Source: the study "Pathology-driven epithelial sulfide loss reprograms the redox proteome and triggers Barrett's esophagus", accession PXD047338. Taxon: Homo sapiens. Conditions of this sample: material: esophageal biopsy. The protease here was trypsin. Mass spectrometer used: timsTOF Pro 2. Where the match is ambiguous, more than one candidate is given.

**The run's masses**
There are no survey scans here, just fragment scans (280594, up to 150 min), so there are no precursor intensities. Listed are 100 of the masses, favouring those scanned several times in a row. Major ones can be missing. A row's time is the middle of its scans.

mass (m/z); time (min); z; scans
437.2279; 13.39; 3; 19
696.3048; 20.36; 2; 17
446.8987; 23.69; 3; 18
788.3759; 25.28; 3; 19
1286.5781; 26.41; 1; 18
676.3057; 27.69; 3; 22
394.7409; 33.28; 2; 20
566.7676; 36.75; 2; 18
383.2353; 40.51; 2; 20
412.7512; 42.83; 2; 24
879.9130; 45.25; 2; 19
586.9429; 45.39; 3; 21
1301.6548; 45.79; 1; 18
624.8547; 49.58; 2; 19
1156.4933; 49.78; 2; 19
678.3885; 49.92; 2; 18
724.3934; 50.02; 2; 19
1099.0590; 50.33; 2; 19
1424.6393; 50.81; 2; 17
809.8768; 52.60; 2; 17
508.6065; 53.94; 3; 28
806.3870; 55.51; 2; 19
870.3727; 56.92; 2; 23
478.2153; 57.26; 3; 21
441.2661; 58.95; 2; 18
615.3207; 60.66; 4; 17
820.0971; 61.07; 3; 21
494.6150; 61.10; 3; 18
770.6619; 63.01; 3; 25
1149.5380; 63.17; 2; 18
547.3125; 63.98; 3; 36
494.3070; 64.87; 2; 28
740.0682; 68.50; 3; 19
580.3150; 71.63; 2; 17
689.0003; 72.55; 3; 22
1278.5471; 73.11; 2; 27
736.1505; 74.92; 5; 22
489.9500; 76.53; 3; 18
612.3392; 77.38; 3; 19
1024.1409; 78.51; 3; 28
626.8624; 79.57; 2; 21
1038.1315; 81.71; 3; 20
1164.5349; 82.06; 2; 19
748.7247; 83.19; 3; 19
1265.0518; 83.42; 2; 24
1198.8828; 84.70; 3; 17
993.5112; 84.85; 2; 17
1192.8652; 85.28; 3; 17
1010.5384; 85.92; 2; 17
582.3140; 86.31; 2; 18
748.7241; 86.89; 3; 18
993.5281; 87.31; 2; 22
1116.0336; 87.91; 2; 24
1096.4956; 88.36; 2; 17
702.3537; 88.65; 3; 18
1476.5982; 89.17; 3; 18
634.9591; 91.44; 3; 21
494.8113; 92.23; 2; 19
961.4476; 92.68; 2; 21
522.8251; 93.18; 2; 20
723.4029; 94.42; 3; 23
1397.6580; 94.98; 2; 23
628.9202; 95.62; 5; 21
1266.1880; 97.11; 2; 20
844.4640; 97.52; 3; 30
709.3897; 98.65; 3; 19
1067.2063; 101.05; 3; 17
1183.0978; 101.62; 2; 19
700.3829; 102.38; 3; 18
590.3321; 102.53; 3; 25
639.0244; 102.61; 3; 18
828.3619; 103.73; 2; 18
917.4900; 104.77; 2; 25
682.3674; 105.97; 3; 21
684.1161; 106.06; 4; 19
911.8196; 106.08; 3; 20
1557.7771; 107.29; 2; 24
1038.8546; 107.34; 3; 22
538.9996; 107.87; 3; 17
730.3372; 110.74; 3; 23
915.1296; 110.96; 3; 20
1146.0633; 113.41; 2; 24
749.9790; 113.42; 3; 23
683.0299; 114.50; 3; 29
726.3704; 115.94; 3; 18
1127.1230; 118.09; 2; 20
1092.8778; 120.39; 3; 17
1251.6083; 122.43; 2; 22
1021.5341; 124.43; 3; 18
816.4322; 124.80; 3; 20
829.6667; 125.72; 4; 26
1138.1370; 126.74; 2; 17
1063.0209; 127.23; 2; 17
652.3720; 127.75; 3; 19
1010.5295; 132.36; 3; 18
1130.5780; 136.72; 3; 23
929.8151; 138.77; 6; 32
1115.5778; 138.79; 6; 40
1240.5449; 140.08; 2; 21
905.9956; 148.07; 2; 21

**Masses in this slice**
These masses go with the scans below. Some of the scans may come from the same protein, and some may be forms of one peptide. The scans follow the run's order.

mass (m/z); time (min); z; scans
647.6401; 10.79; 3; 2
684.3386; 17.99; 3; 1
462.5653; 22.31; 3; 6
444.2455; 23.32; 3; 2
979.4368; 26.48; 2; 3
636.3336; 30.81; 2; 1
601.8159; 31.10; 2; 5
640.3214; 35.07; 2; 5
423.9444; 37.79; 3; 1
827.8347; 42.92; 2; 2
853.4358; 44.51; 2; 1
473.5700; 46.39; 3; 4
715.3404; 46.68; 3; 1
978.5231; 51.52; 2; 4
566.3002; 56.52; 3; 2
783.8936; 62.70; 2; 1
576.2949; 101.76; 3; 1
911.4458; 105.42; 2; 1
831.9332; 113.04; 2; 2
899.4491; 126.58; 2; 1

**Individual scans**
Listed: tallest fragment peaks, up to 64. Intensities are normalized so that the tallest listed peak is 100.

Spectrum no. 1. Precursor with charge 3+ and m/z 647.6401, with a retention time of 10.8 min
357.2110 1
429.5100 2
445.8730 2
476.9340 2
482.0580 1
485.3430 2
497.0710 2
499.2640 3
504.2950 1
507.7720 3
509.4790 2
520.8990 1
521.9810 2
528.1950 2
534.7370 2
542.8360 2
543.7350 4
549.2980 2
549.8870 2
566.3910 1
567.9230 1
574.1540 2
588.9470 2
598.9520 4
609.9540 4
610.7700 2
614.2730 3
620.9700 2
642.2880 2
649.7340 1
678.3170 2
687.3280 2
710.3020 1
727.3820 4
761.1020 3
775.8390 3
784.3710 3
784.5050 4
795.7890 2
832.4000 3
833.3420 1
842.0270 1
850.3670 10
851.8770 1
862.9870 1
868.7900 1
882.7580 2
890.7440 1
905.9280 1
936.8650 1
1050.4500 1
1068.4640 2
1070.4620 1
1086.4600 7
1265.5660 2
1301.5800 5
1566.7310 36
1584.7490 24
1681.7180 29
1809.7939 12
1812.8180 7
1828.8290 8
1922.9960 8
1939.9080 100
Ranking: not identified

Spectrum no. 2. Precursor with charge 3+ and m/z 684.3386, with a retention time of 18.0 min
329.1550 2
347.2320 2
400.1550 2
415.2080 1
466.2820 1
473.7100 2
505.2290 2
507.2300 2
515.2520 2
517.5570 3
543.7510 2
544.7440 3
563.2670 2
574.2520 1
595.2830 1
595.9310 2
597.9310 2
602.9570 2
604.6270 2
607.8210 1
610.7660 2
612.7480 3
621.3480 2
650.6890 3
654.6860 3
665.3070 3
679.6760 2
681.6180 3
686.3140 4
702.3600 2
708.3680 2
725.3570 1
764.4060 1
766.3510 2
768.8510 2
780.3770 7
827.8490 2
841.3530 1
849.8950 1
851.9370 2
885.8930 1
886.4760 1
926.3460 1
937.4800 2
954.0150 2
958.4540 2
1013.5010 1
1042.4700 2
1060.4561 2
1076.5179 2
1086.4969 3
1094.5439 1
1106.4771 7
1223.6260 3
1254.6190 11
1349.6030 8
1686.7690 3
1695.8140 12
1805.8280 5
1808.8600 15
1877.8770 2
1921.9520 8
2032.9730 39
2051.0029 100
Ranking:
  EILHNTEKEQHTEDTVK 0.99
Annotated peaks: 347.2320 y3, 415.2080 y7++, 543.7510 y9++, 708.3680 b6, 1076.5179 b9-H2O, 1086.4969 y9, 1094.5439 b9, 1686.7690 b14-H2O, 1695.8140 y14, 1805.8280 b15, 1808.8600 y15, 1921.9520 y16, 2051.0029 precursor

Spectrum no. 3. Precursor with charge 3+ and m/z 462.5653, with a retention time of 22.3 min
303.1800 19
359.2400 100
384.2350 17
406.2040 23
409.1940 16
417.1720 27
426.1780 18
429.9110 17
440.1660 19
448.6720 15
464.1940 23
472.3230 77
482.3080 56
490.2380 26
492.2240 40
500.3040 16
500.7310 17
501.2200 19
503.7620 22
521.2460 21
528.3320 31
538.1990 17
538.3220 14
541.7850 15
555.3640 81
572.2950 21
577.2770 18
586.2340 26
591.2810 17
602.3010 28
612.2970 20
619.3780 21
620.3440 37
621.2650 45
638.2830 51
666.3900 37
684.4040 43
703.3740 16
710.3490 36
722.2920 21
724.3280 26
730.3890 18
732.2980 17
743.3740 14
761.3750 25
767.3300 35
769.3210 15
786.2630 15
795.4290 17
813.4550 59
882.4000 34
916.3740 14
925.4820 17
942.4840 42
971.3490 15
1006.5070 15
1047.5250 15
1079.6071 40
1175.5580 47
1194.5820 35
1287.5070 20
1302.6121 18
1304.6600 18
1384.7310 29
Ranking:
  KNHEEEM(ox)LALR 0.99
Annotated peaks: 359.2400 y3, 472.3230 y4, 492.2240 b4-NH3, 555.3640 y5-CH4SO, 621.2650 b5-NH3, 638.2830 b5, 684.4040 y6-CH4SO, 730.3890 y6-H2O, 767.3300 b6, 942.4840 y8-CH4SO

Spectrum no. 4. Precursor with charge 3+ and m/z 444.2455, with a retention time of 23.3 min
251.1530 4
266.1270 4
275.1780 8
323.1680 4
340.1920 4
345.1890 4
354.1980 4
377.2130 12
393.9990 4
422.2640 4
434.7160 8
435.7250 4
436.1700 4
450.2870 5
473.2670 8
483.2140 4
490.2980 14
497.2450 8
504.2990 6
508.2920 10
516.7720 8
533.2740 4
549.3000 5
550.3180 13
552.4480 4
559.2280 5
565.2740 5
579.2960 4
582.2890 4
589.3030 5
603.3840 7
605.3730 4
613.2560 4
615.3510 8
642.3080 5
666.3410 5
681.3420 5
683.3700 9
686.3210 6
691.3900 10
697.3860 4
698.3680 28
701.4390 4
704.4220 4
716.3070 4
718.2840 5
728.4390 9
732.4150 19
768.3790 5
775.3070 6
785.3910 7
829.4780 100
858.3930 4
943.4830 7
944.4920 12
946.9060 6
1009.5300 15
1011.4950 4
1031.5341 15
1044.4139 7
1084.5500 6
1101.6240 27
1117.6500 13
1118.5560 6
Ranking:
  LVSSDPEINTKK 0.99
Annotated peaks: 473.2670 y4-NH3, 490.2980 y4, 603.3840 y5, 683.3700 internal-PEINTK, 732.4150 y6, 829.4780 y7, 944.4920 y8, 1031.5341 y9, 1118.5560 y10

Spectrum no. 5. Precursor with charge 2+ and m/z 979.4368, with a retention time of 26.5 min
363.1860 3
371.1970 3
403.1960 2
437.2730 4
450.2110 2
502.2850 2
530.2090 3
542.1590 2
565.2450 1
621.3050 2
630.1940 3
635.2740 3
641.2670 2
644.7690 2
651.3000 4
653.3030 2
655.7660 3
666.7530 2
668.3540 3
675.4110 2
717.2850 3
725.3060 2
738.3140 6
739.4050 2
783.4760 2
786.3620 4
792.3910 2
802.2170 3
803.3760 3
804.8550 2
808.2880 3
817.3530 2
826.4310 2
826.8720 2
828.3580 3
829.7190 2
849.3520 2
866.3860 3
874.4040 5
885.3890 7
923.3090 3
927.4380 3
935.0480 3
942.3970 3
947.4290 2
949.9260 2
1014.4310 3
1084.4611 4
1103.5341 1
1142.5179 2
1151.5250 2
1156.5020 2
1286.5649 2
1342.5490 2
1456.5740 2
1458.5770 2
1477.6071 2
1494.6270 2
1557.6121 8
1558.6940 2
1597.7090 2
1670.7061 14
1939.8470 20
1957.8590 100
Ranking:
  STVLTN(deam)GEAAM(ox)QSSNSESK 0.80
Annotated peaks: 363.1860 y3, 450.2110 y4, 502.2850 b5, 651.3000 y6, 738.3140 y7, 786.3620 b8-NH3, 803.3760 b8, 826.8720 y16-H2O++, 849.3520 y8-NH3, 866.3860 y8, 874.4040 b9, 885.3890 y17++, 927.4380 b10-H2O, 947.4290 precursor-CH4SO++, 1084.4611 y10, 1456.5740 y14, 1557.6121 y15, 1670.7061 y16, 1957.8590 precursor

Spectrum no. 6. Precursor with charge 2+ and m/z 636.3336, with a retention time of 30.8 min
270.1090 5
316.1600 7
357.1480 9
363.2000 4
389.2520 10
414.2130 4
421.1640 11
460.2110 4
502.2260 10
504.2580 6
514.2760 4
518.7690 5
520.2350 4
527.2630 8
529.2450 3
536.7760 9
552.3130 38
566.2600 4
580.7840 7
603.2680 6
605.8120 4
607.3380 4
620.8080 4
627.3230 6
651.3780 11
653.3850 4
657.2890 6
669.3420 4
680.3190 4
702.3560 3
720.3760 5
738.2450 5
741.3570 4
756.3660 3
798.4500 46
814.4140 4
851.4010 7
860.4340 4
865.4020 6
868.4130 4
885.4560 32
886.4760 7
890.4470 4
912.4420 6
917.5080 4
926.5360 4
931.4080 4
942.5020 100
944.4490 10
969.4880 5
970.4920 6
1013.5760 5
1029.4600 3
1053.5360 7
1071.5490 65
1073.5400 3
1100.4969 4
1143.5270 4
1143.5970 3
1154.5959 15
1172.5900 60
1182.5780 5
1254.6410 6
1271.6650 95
Ranking:
  VTEGSFVYKGGK 0.99
Annotated peaks: 389.2520 y4, 527.2630 y10-H2O++, 552.3130 y5, 603.2680 b6-H2O, 627.3230 precursor-H2O++, 651.3780 y6, 798.4500 y7, 865.4020 b8-H2O, 942.5020 y9, 1053.5360 y10-H2O, 1071.5490 y10, 1154.5959 y11-H2O, 1172.5900 y11, 1271.6650 precursor

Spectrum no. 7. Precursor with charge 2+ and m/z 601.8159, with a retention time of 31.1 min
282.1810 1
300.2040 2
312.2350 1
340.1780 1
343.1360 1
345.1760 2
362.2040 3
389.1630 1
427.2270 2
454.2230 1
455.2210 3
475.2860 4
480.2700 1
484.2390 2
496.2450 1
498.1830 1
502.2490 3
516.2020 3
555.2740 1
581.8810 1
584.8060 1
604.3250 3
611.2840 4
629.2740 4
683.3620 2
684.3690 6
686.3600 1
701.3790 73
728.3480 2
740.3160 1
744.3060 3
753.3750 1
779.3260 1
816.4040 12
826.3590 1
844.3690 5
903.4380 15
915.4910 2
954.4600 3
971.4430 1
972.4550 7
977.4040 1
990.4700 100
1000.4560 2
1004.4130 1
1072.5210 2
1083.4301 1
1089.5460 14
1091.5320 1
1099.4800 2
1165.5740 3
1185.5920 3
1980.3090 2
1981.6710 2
Relative to scan 4, this peptide measures about 128.10 Da lighter. Shifted by that mass: that scan's y4 to 362.2040 (y3 here), y5 to 475.2860 (y4 here), y6 to 604.3250 (y5 here), y7 to 701.3790 (y6 here), y8 to 816.4040 (y7 here).
Ranking:
  LVSSDPEINTK 0.99
Annotated peaks: 282.1810 b3-H2O, 345.1760 y3-NH3, 362.2040 y3, 389.1630 internal-VSSD, 475.2860 y4, 484.2390 b5-H2O, 502.2490 b5, 555.2740 internal-PEINT, 604.3250 y5, 683.3620 y6-H2O, 701.3790 y6, 728.3480 b7, 816.4040 y7, 903.4380 y8, 972.4550 y9-H2O, 990.4700 y9, 1072.5210 y10-NH3, 1089.5460 y10

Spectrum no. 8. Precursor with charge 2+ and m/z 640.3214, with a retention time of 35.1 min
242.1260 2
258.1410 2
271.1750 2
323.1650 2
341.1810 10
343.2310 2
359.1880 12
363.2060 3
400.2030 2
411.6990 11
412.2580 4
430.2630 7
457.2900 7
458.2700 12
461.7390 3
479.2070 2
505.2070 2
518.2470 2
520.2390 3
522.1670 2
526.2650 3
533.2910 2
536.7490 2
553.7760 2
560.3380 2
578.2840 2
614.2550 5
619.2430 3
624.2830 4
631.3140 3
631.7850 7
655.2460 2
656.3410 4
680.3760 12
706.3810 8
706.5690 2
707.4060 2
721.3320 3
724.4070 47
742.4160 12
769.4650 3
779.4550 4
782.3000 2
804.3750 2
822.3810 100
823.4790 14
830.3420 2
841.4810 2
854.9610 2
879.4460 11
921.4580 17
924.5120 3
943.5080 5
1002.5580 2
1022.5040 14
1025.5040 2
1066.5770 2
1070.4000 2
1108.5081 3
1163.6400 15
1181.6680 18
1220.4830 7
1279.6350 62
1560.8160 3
Ranking:
  SGLTVPTS(ph)PKGR 0.85
Annotated peaks: 258.1410 b3, 341.1810 b4-H2O, 359.1880 b4, 411.6990 y7++, 430.2630 a5, 457.2900 y4, 458.2700 b5, 624.2830 y5, 631.3140 precursor-H2O++, 724.4070 y7-H3PO4, 804.3750 y7-H2O, 822.3810 y7, 823.4790 y8-H3PO4, 921.4580 y8, 924.5120 y9-H3PO4, 1022.5040 y9, 1279.6350 precursor

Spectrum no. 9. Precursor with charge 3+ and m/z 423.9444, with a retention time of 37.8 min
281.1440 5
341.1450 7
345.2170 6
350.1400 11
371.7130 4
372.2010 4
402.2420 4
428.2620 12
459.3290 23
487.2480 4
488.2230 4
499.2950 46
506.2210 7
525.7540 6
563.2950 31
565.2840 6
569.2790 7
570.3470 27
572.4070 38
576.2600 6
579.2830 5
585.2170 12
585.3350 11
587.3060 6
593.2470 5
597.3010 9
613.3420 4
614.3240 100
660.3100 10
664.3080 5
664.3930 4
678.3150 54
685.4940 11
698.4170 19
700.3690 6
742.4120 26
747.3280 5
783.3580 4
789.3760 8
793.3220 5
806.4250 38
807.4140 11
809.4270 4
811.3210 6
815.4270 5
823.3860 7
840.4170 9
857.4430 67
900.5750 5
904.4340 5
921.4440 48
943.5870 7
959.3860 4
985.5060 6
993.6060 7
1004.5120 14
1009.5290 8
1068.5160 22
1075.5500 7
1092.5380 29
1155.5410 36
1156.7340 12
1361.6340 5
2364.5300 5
Ranking:
  LKQSQLLALKK 0.90
Annotated peaks: 459.3290 y4, 572.4070 y5, 585.3350 b5, 685.4940 y6, 698.4170 b6, 900.5750 y8, 1156.7340 y10

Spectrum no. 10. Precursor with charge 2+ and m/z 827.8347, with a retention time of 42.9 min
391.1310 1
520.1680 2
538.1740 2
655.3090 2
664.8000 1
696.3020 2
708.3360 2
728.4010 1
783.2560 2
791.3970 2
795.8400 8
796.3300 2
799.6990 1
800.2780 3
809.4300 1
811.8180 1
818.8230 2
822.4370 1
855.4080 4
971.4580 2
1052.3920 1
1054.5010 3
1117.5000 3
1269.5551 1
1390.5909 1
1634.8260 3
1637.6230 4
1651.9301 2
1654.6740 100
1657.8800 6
Ranking:
  M(diox)TGSEFDFEEM(ox)KR 0.40
Annotated peaks: 391.1310 b4-H2O, 520.1680 b5-H2O, 538.1740 b5, 708.3360 y5, 795.8400 precursor-CH4SO++, 800.2780 b7, 855.4080 y6, 1117.5000 y8, 1390.5909 y11, 1654.6740 precursor

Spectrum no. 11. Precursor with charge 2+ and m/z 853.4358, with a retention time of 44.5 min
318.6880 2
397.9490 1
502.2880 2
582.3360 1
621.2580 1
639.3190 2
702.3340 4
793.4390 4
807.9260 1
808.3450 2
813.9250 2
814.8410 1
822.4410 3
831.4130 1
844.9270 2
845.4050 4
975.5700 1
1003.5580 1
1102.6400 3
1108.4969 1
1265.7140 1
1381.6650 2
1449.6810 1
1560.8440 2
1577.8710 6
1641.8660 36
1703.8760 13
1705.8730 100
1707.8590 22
Ranking:
  RTPVQPNPIVYM(ox)M(ox)K 0.90
Annotated peaks: 502.2880 b9++, 582.3360 b5, 639.3190 y5-CH4SO, 793.4390 b7, 844.9270 precursor-NH3++, 975.5700 a9, 1003.5580 b9, 1102.6400 b10, 1265.7140 b11, 1705.8730 precursor

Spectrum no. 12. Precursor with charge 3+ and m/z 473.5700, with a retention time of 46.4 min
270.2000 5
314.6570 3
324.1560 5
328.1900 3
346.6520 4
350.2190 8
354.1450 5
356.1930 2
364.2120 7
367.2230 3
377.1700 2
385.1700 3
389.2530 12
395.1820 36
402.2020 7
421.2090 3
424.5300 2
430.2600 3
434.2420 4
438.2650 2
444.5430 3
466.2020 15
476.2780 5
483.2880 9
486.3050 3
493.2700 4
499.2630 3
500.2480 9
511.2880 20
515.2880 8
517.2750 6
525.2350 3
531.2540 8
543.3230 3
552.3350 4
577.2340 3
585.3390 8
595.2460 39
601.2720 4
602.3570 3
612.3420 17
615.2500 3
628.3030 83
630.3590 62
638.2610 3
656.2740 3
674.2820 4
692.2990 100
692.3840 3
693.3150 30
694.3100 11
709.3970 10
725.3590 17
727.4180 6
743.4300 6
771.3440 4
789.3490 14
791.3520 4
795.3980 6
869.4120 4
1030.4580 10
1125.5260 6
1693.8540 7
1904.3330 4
Ranking:
  FKIPGSPPESM(ox)GR 0.99
Annotated peaks: 314.6570 y6-CH4SO++, 324.1560 internal-PPE, 346.6520 y6++, 364.2120 b7++, 389.2530 b3, 395.1820 y7++, 466.2020 y4, 486.3050 b4, 543.3230 b5, 577.2340 y5-H2O, 595.2460 y5, 612.3420 b6-H2O, 628.3030 y6-CH4SO, 630.3590 b6, 674.2820 y6-H2O, 692.2990 y6, 709.3970 b7-H2O, 725.3590 y7-CH4SO, 727.4180 b7, 771.3440 y7-H2O, 789.3490 y7, 869.4120 y9-CH4SO, 1030.4580 y10, 1125.5260 y11-H2O

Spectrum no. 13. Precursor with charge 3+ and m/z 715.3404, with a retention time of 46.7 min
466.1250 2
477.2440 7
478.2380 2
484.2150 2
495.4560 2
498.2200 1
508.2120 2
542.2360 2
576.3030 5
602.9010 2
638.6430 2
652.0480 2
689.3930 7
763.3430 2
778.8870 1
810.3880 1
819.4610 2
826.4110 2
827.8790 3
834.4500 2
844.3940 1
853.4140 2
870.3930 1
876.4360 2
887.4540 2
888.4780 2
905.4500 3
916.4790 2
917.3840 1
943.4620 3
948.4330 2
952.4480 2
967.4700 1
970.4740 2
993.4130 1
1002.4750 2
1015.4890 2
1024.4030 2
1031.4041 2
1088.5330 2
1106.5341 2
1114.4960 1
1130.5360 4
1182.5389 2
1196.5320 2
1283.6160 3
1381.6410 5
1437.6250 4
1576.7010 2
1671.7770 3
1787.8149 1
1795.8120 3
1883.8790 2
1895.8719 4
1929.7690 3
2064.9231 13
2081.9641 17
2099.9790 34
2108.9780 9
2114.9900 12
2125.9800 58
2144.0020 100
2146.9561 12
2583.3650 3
Ranking:
  TEELNKEVASNSELVQSSR, carrying an aluminium ion in place of three protons (+23.958 Da) at an undetermined site 0.40
Annotated peaks: 477.2440 y4, 576.3030 y5, 689.3930 y6, 827.8790 y15-NH3++, 844.3940 b7, 943.4620 b8, 948.4330 y17-H2O++, 1671.7770 y15, 1795.8120 b16, 1895.8719 y17-H2O

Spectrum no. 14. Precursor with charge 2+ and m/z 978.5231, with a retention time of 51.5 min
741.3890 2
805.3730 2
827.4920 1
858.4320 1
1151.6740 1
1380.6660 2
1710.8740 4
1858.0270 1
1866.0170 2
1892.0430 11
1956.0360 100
Ranking:
  M(ox)EIATKDPLNPIKQDVK 0.60
Annotated peaks: 805.3730 b7, 827.4920 y7, 1151.6740 y10, 1710.8740 b15, 1956.0360 precursor

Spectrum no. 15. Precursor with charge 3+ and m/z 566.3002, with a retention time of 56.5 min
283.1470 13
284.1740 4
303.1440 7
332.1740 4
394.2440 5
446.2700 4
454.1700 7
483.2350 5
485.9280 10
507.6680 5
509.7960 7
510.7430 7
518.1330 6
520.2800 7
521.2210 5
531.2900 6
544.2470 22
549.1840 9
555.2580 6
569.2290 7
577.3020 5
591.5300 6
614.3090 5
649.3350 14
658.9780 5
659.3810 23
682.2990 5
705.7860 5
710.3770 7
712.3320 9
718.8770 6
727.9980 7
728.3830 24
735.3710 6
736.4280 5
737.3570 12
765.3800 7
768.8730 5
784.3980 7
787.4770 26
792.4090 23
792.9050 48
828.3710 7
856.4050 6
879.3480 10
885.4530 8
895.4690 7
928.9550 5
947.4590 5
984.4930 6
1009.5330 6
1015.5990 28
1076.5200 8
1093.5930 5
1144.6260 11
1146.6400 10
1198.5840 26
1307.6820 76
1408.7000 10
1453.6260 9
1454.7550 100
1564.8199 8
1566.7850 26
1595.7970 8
Ranking:
  IEFYELDKKENIR 0.99
Annotated peaks: 394.2440 y6++, 521.2210 internal-YELD, 531.2900 y4, 659.3810 y5, 682.2990 b5, 718.8770 y11-H2O++, 787.4770 y6, 792.4090 y12++, 1015.5990 y8, 1144.6260 y9, 1307.6820 y10, 1454.7550 y11, 1566.7850 y12-NH3

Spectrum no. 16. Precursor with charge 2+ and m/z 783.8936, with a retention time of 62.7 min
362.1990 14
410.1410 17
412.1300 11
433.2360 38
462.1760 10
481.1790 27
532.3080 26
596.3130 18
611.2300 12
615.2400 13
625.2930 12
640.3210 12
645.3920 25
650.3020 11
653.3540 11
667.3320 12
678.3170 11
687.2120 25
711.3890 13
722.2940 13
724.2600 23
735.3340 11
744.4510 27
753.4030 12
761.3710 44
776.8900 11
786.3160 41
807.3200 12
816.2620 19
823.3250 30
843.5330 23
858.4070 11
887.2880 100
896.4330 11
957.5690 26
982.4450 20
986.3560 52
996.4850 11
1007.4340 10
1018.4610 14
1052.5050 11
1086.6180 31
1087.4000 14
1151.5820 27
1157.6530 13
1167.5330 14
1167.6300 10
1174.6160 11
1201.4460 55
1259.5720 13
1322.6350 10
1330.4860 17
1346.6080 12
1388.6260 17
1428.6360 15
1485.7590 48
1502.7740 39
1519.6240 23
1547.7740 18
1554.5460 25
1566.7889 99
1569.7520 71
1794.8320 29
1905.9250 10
Ranking:
  FDM(ox)AENVVIVASQK 0.99
Annotated peaks: 362.1990 y3, 410.1410 b3, 433.2360 y4, 481.1790 b4, 532.3080 y5, 645.3920 y6, 724.2600 b6, 744.4510 y7, 823.3250 b7, 843.5330 y8, 957.5690 y9, 1018.4610 b9-NH3, 1086.6180 y10, 1157.6530 y11, 1566.7889 precursor

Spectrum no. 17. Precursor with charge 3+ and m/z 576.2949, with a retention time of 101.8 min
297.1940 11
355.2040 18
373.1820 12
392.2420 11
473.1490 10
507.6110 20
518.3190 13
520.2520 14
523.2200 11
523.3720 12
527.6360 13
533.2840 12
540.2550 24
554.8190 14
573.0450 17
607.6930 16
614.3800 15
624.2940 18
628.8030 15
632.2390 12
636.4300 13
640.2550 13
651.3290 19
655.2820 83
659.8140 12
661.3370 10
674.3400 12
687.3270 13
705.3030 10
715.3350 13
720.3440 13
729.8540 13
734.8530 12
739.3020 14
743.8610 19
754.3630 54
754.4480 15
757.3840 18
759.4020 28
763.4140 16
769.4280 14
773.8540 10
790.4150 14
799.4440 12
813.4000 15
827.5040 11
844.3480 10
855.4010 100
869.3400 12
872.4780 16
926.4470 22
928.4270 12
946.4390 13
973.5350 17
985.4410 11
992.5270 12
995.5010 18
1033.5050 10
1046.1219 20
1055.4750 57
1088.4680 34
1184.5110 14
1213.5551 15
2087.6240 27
Ranking:
  LKPGYLEATVDW(diox)FR 0.40
Annotated peaks: 523.2200 y3-NH3, 540.2550 y3, 655.2820 y4, 734.8530 y12-NH3++, 754.3630 y5, 855.4010 y6, 872.4780 b8, 926.4470 y7, 973.5350 b9, 1055.4750 y8

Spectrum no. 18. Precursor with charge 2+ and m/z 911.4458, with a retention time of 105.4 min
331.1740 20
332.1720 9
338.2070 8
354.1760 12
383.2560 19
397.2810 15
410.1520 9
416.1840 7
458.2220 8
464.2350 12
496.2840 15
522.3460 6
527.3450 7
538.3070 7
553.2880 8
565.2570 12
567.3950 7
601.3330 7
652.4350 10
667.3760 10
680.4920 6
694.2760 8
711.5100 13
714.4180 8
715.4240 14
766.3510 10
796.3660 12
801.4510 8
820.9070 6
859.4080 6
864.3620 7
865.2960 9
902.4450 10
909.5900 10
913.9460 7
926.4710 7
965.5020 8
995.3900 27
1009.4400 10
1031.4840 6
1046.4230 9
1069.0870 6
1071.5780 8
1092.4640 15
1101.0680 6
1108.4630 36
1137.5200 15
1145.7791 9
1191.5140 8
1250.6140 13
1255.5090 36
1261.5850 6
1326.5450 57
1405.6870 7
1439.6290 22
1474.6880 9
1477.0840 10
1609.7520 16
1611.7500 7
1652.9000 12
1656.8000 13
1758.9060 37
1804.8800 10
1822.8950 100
Ranking:
  VLGILAM(ox)IDEGETDW(ox)K 0.75
Annotated peaks: 331.1740 y2-H2O, 397.2810 internal-LGIL, 565.2570 y4, 714.4180 b7, 796.3660 y14-H2O++, 902.4450 precursor-H2O++, 995.3900 y8, 1071.5780 b10, 1108.4630 y9, 1191.5140 y10-CH4SO, 1255.5090 y10, 1326.5450 y11, 1439.6290 y12, 1609.7520 y14

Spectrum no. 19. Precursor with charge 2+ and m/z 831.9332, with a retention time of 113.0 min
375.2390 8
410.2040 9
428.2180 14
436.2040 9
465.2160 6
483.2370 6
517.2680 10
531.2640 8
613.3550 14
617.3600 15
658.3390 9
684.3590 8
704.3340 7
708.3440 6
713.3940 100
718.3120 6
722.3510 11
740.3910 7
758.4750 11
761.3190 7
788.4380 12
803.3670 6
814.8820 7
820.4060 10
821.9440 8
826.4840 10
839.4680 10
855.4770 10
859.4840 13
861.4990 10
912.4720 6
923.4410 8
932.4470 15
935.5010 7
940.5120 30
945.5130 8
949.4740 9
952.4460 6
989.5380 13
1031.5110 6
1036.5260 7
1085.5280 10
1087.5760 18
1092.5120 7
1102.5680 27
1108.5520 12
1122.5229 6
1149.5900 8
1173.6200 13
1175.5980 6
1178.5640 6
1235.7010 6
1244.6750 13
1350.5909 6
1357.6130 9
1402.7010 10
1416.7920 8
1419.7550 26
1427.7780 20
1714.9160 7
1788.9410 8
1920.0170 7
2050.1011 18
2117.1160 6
Ranking:
  SFLAAANEEILESIR 0.90
Annotated peaks: 375.2390 y3, 617.3600 y5, 658.3390 y12++, 788.4380 y14++, 859.4840 y7, 1085.5280 y9-NH3, 1102.5680 y9, 1173.6200 y10
Further peaks fit a co-eluting peptide: EIQGFFNIPVDNLR (2+), giving 517.2680 y4, 713.3940 y6, 722.3510 b6, 940.5120 y8, 949.4740 b8

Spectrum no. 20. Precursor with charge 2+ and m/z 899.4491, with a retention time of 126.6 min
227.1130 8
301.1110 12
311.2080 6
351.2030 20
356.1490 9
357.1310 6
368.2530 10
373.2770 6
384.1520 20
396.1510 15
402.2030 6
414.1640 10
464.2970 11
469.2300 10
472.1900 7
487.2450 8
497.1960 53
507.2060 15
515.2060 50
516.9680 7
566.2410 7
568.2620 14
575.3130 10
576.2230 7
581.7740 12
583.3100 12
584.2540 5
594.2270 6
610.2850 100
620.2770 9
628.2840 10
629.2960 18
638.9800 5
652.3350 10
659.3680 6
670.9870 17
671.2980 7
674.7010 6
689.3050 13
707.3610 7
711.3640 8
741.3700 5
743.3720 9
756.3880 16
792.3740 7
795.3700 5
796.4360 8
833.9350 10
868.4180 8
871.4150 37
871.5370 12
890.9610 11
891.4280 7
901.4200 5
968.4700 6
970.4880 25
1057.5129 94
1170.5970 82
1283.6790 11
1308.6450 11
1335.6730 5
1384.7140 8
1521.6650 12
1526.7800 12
Ranking:
  (ac)-AEGNTLISVDYEIFGK 0.99
Annotated peaks: 301.1110 internal-EGN, 351.2030 y3, 396.1510 b4-H2O, 414.1640 b4, 497.1960 b5-H2O, 507.2060 internal-VDYE, 515.2060 b5, 575.3130 y5-H2O, 610.2850 b6-H2O, 628.2840 b6, 741.3700 b7, 756.3880 y6, 871.4150 y7, 970.4880 y8, 1057.5129 y9, 1170.5970 y10, 1283.6790 y11, 1384.7140 y12

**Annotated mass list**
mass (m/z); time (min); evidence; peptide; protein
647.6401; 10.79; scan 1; unknown; -
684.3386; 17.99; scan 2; EILHNTEKEQHTEDTVK; LRRFIP1
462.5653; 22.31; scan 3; KNHEEEM(ox)LALR; KRT16 (or a close relative), a contaminant
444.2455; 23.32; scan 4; LVSSDPEINTKK; NUDC
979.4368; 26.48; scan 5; STVLTN(deam)GEAAM(ox)QSSNSESK (uncertain); DDX18, if the peptide is right
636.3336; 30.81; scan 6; VTEGSFVYKGGK; GDI2
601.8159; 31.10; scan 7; LVSSDPEINTK; NUDC
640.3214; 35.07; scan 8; SGLTVPTS(ph)PKGR; PDCD4
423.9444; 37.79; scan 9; LKQSQLLALKK; CDK5RAP3
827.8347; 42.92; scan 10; M(diox)TGSEFDFEEM(ox)KR (only a guess); GDI2, if the peptide is right
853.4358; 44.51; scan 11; RTPVQPNPIVYM(ox)M(ox)K; NDUFB10
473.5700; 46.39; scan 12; FKIPGSPPESM(ox)GR; GDI2
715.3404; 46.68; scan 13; TEELNKEVASNSELVQSSR plus an aluminium ion in place of three protons (+23.958 Da), site not determined (only a guess); KRT16 (or a close relative), a contaminant, if the peptide is right
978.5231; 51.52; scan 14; M(ox)EIATKDPLNPIKQDVK (uncertain); PPA1, if the peptide is right
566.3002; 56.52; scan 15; IEFYELDKKENIR; PMM2
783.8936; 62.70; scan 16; FDM(ox)AENVVIVASQK; HUWE1
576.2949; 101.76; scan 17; LKPGYLEATVDW(diox)FR (only a guess); PPA1, if the peptide is right
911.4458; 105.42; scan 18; VLGILAM(ox)IDEGETDW(ox)K (uncertain); PPA1, if the peptide is right
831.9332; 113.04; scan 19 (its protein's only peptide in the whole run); SFLAAANEEILESIR; BPTF (rests on one peptide)
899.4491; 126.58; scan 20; (ac)-AEGNTLISVDYEIFGK; ACYP1

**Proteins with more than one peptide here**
- Scans 4 and 7: 2 peptides of Nuclear migration protein nudC (NUDC, Q9Y266). These scans cover residues 257-268 of its 331 residues.
- Scans 6 and 12: 2 peptides of Rab GDP dissociation inhibitor beta (GDI2, P50395). These scans cover residues 56-68 and 104-115 of its 445 residues. Scan 10 may belong here too.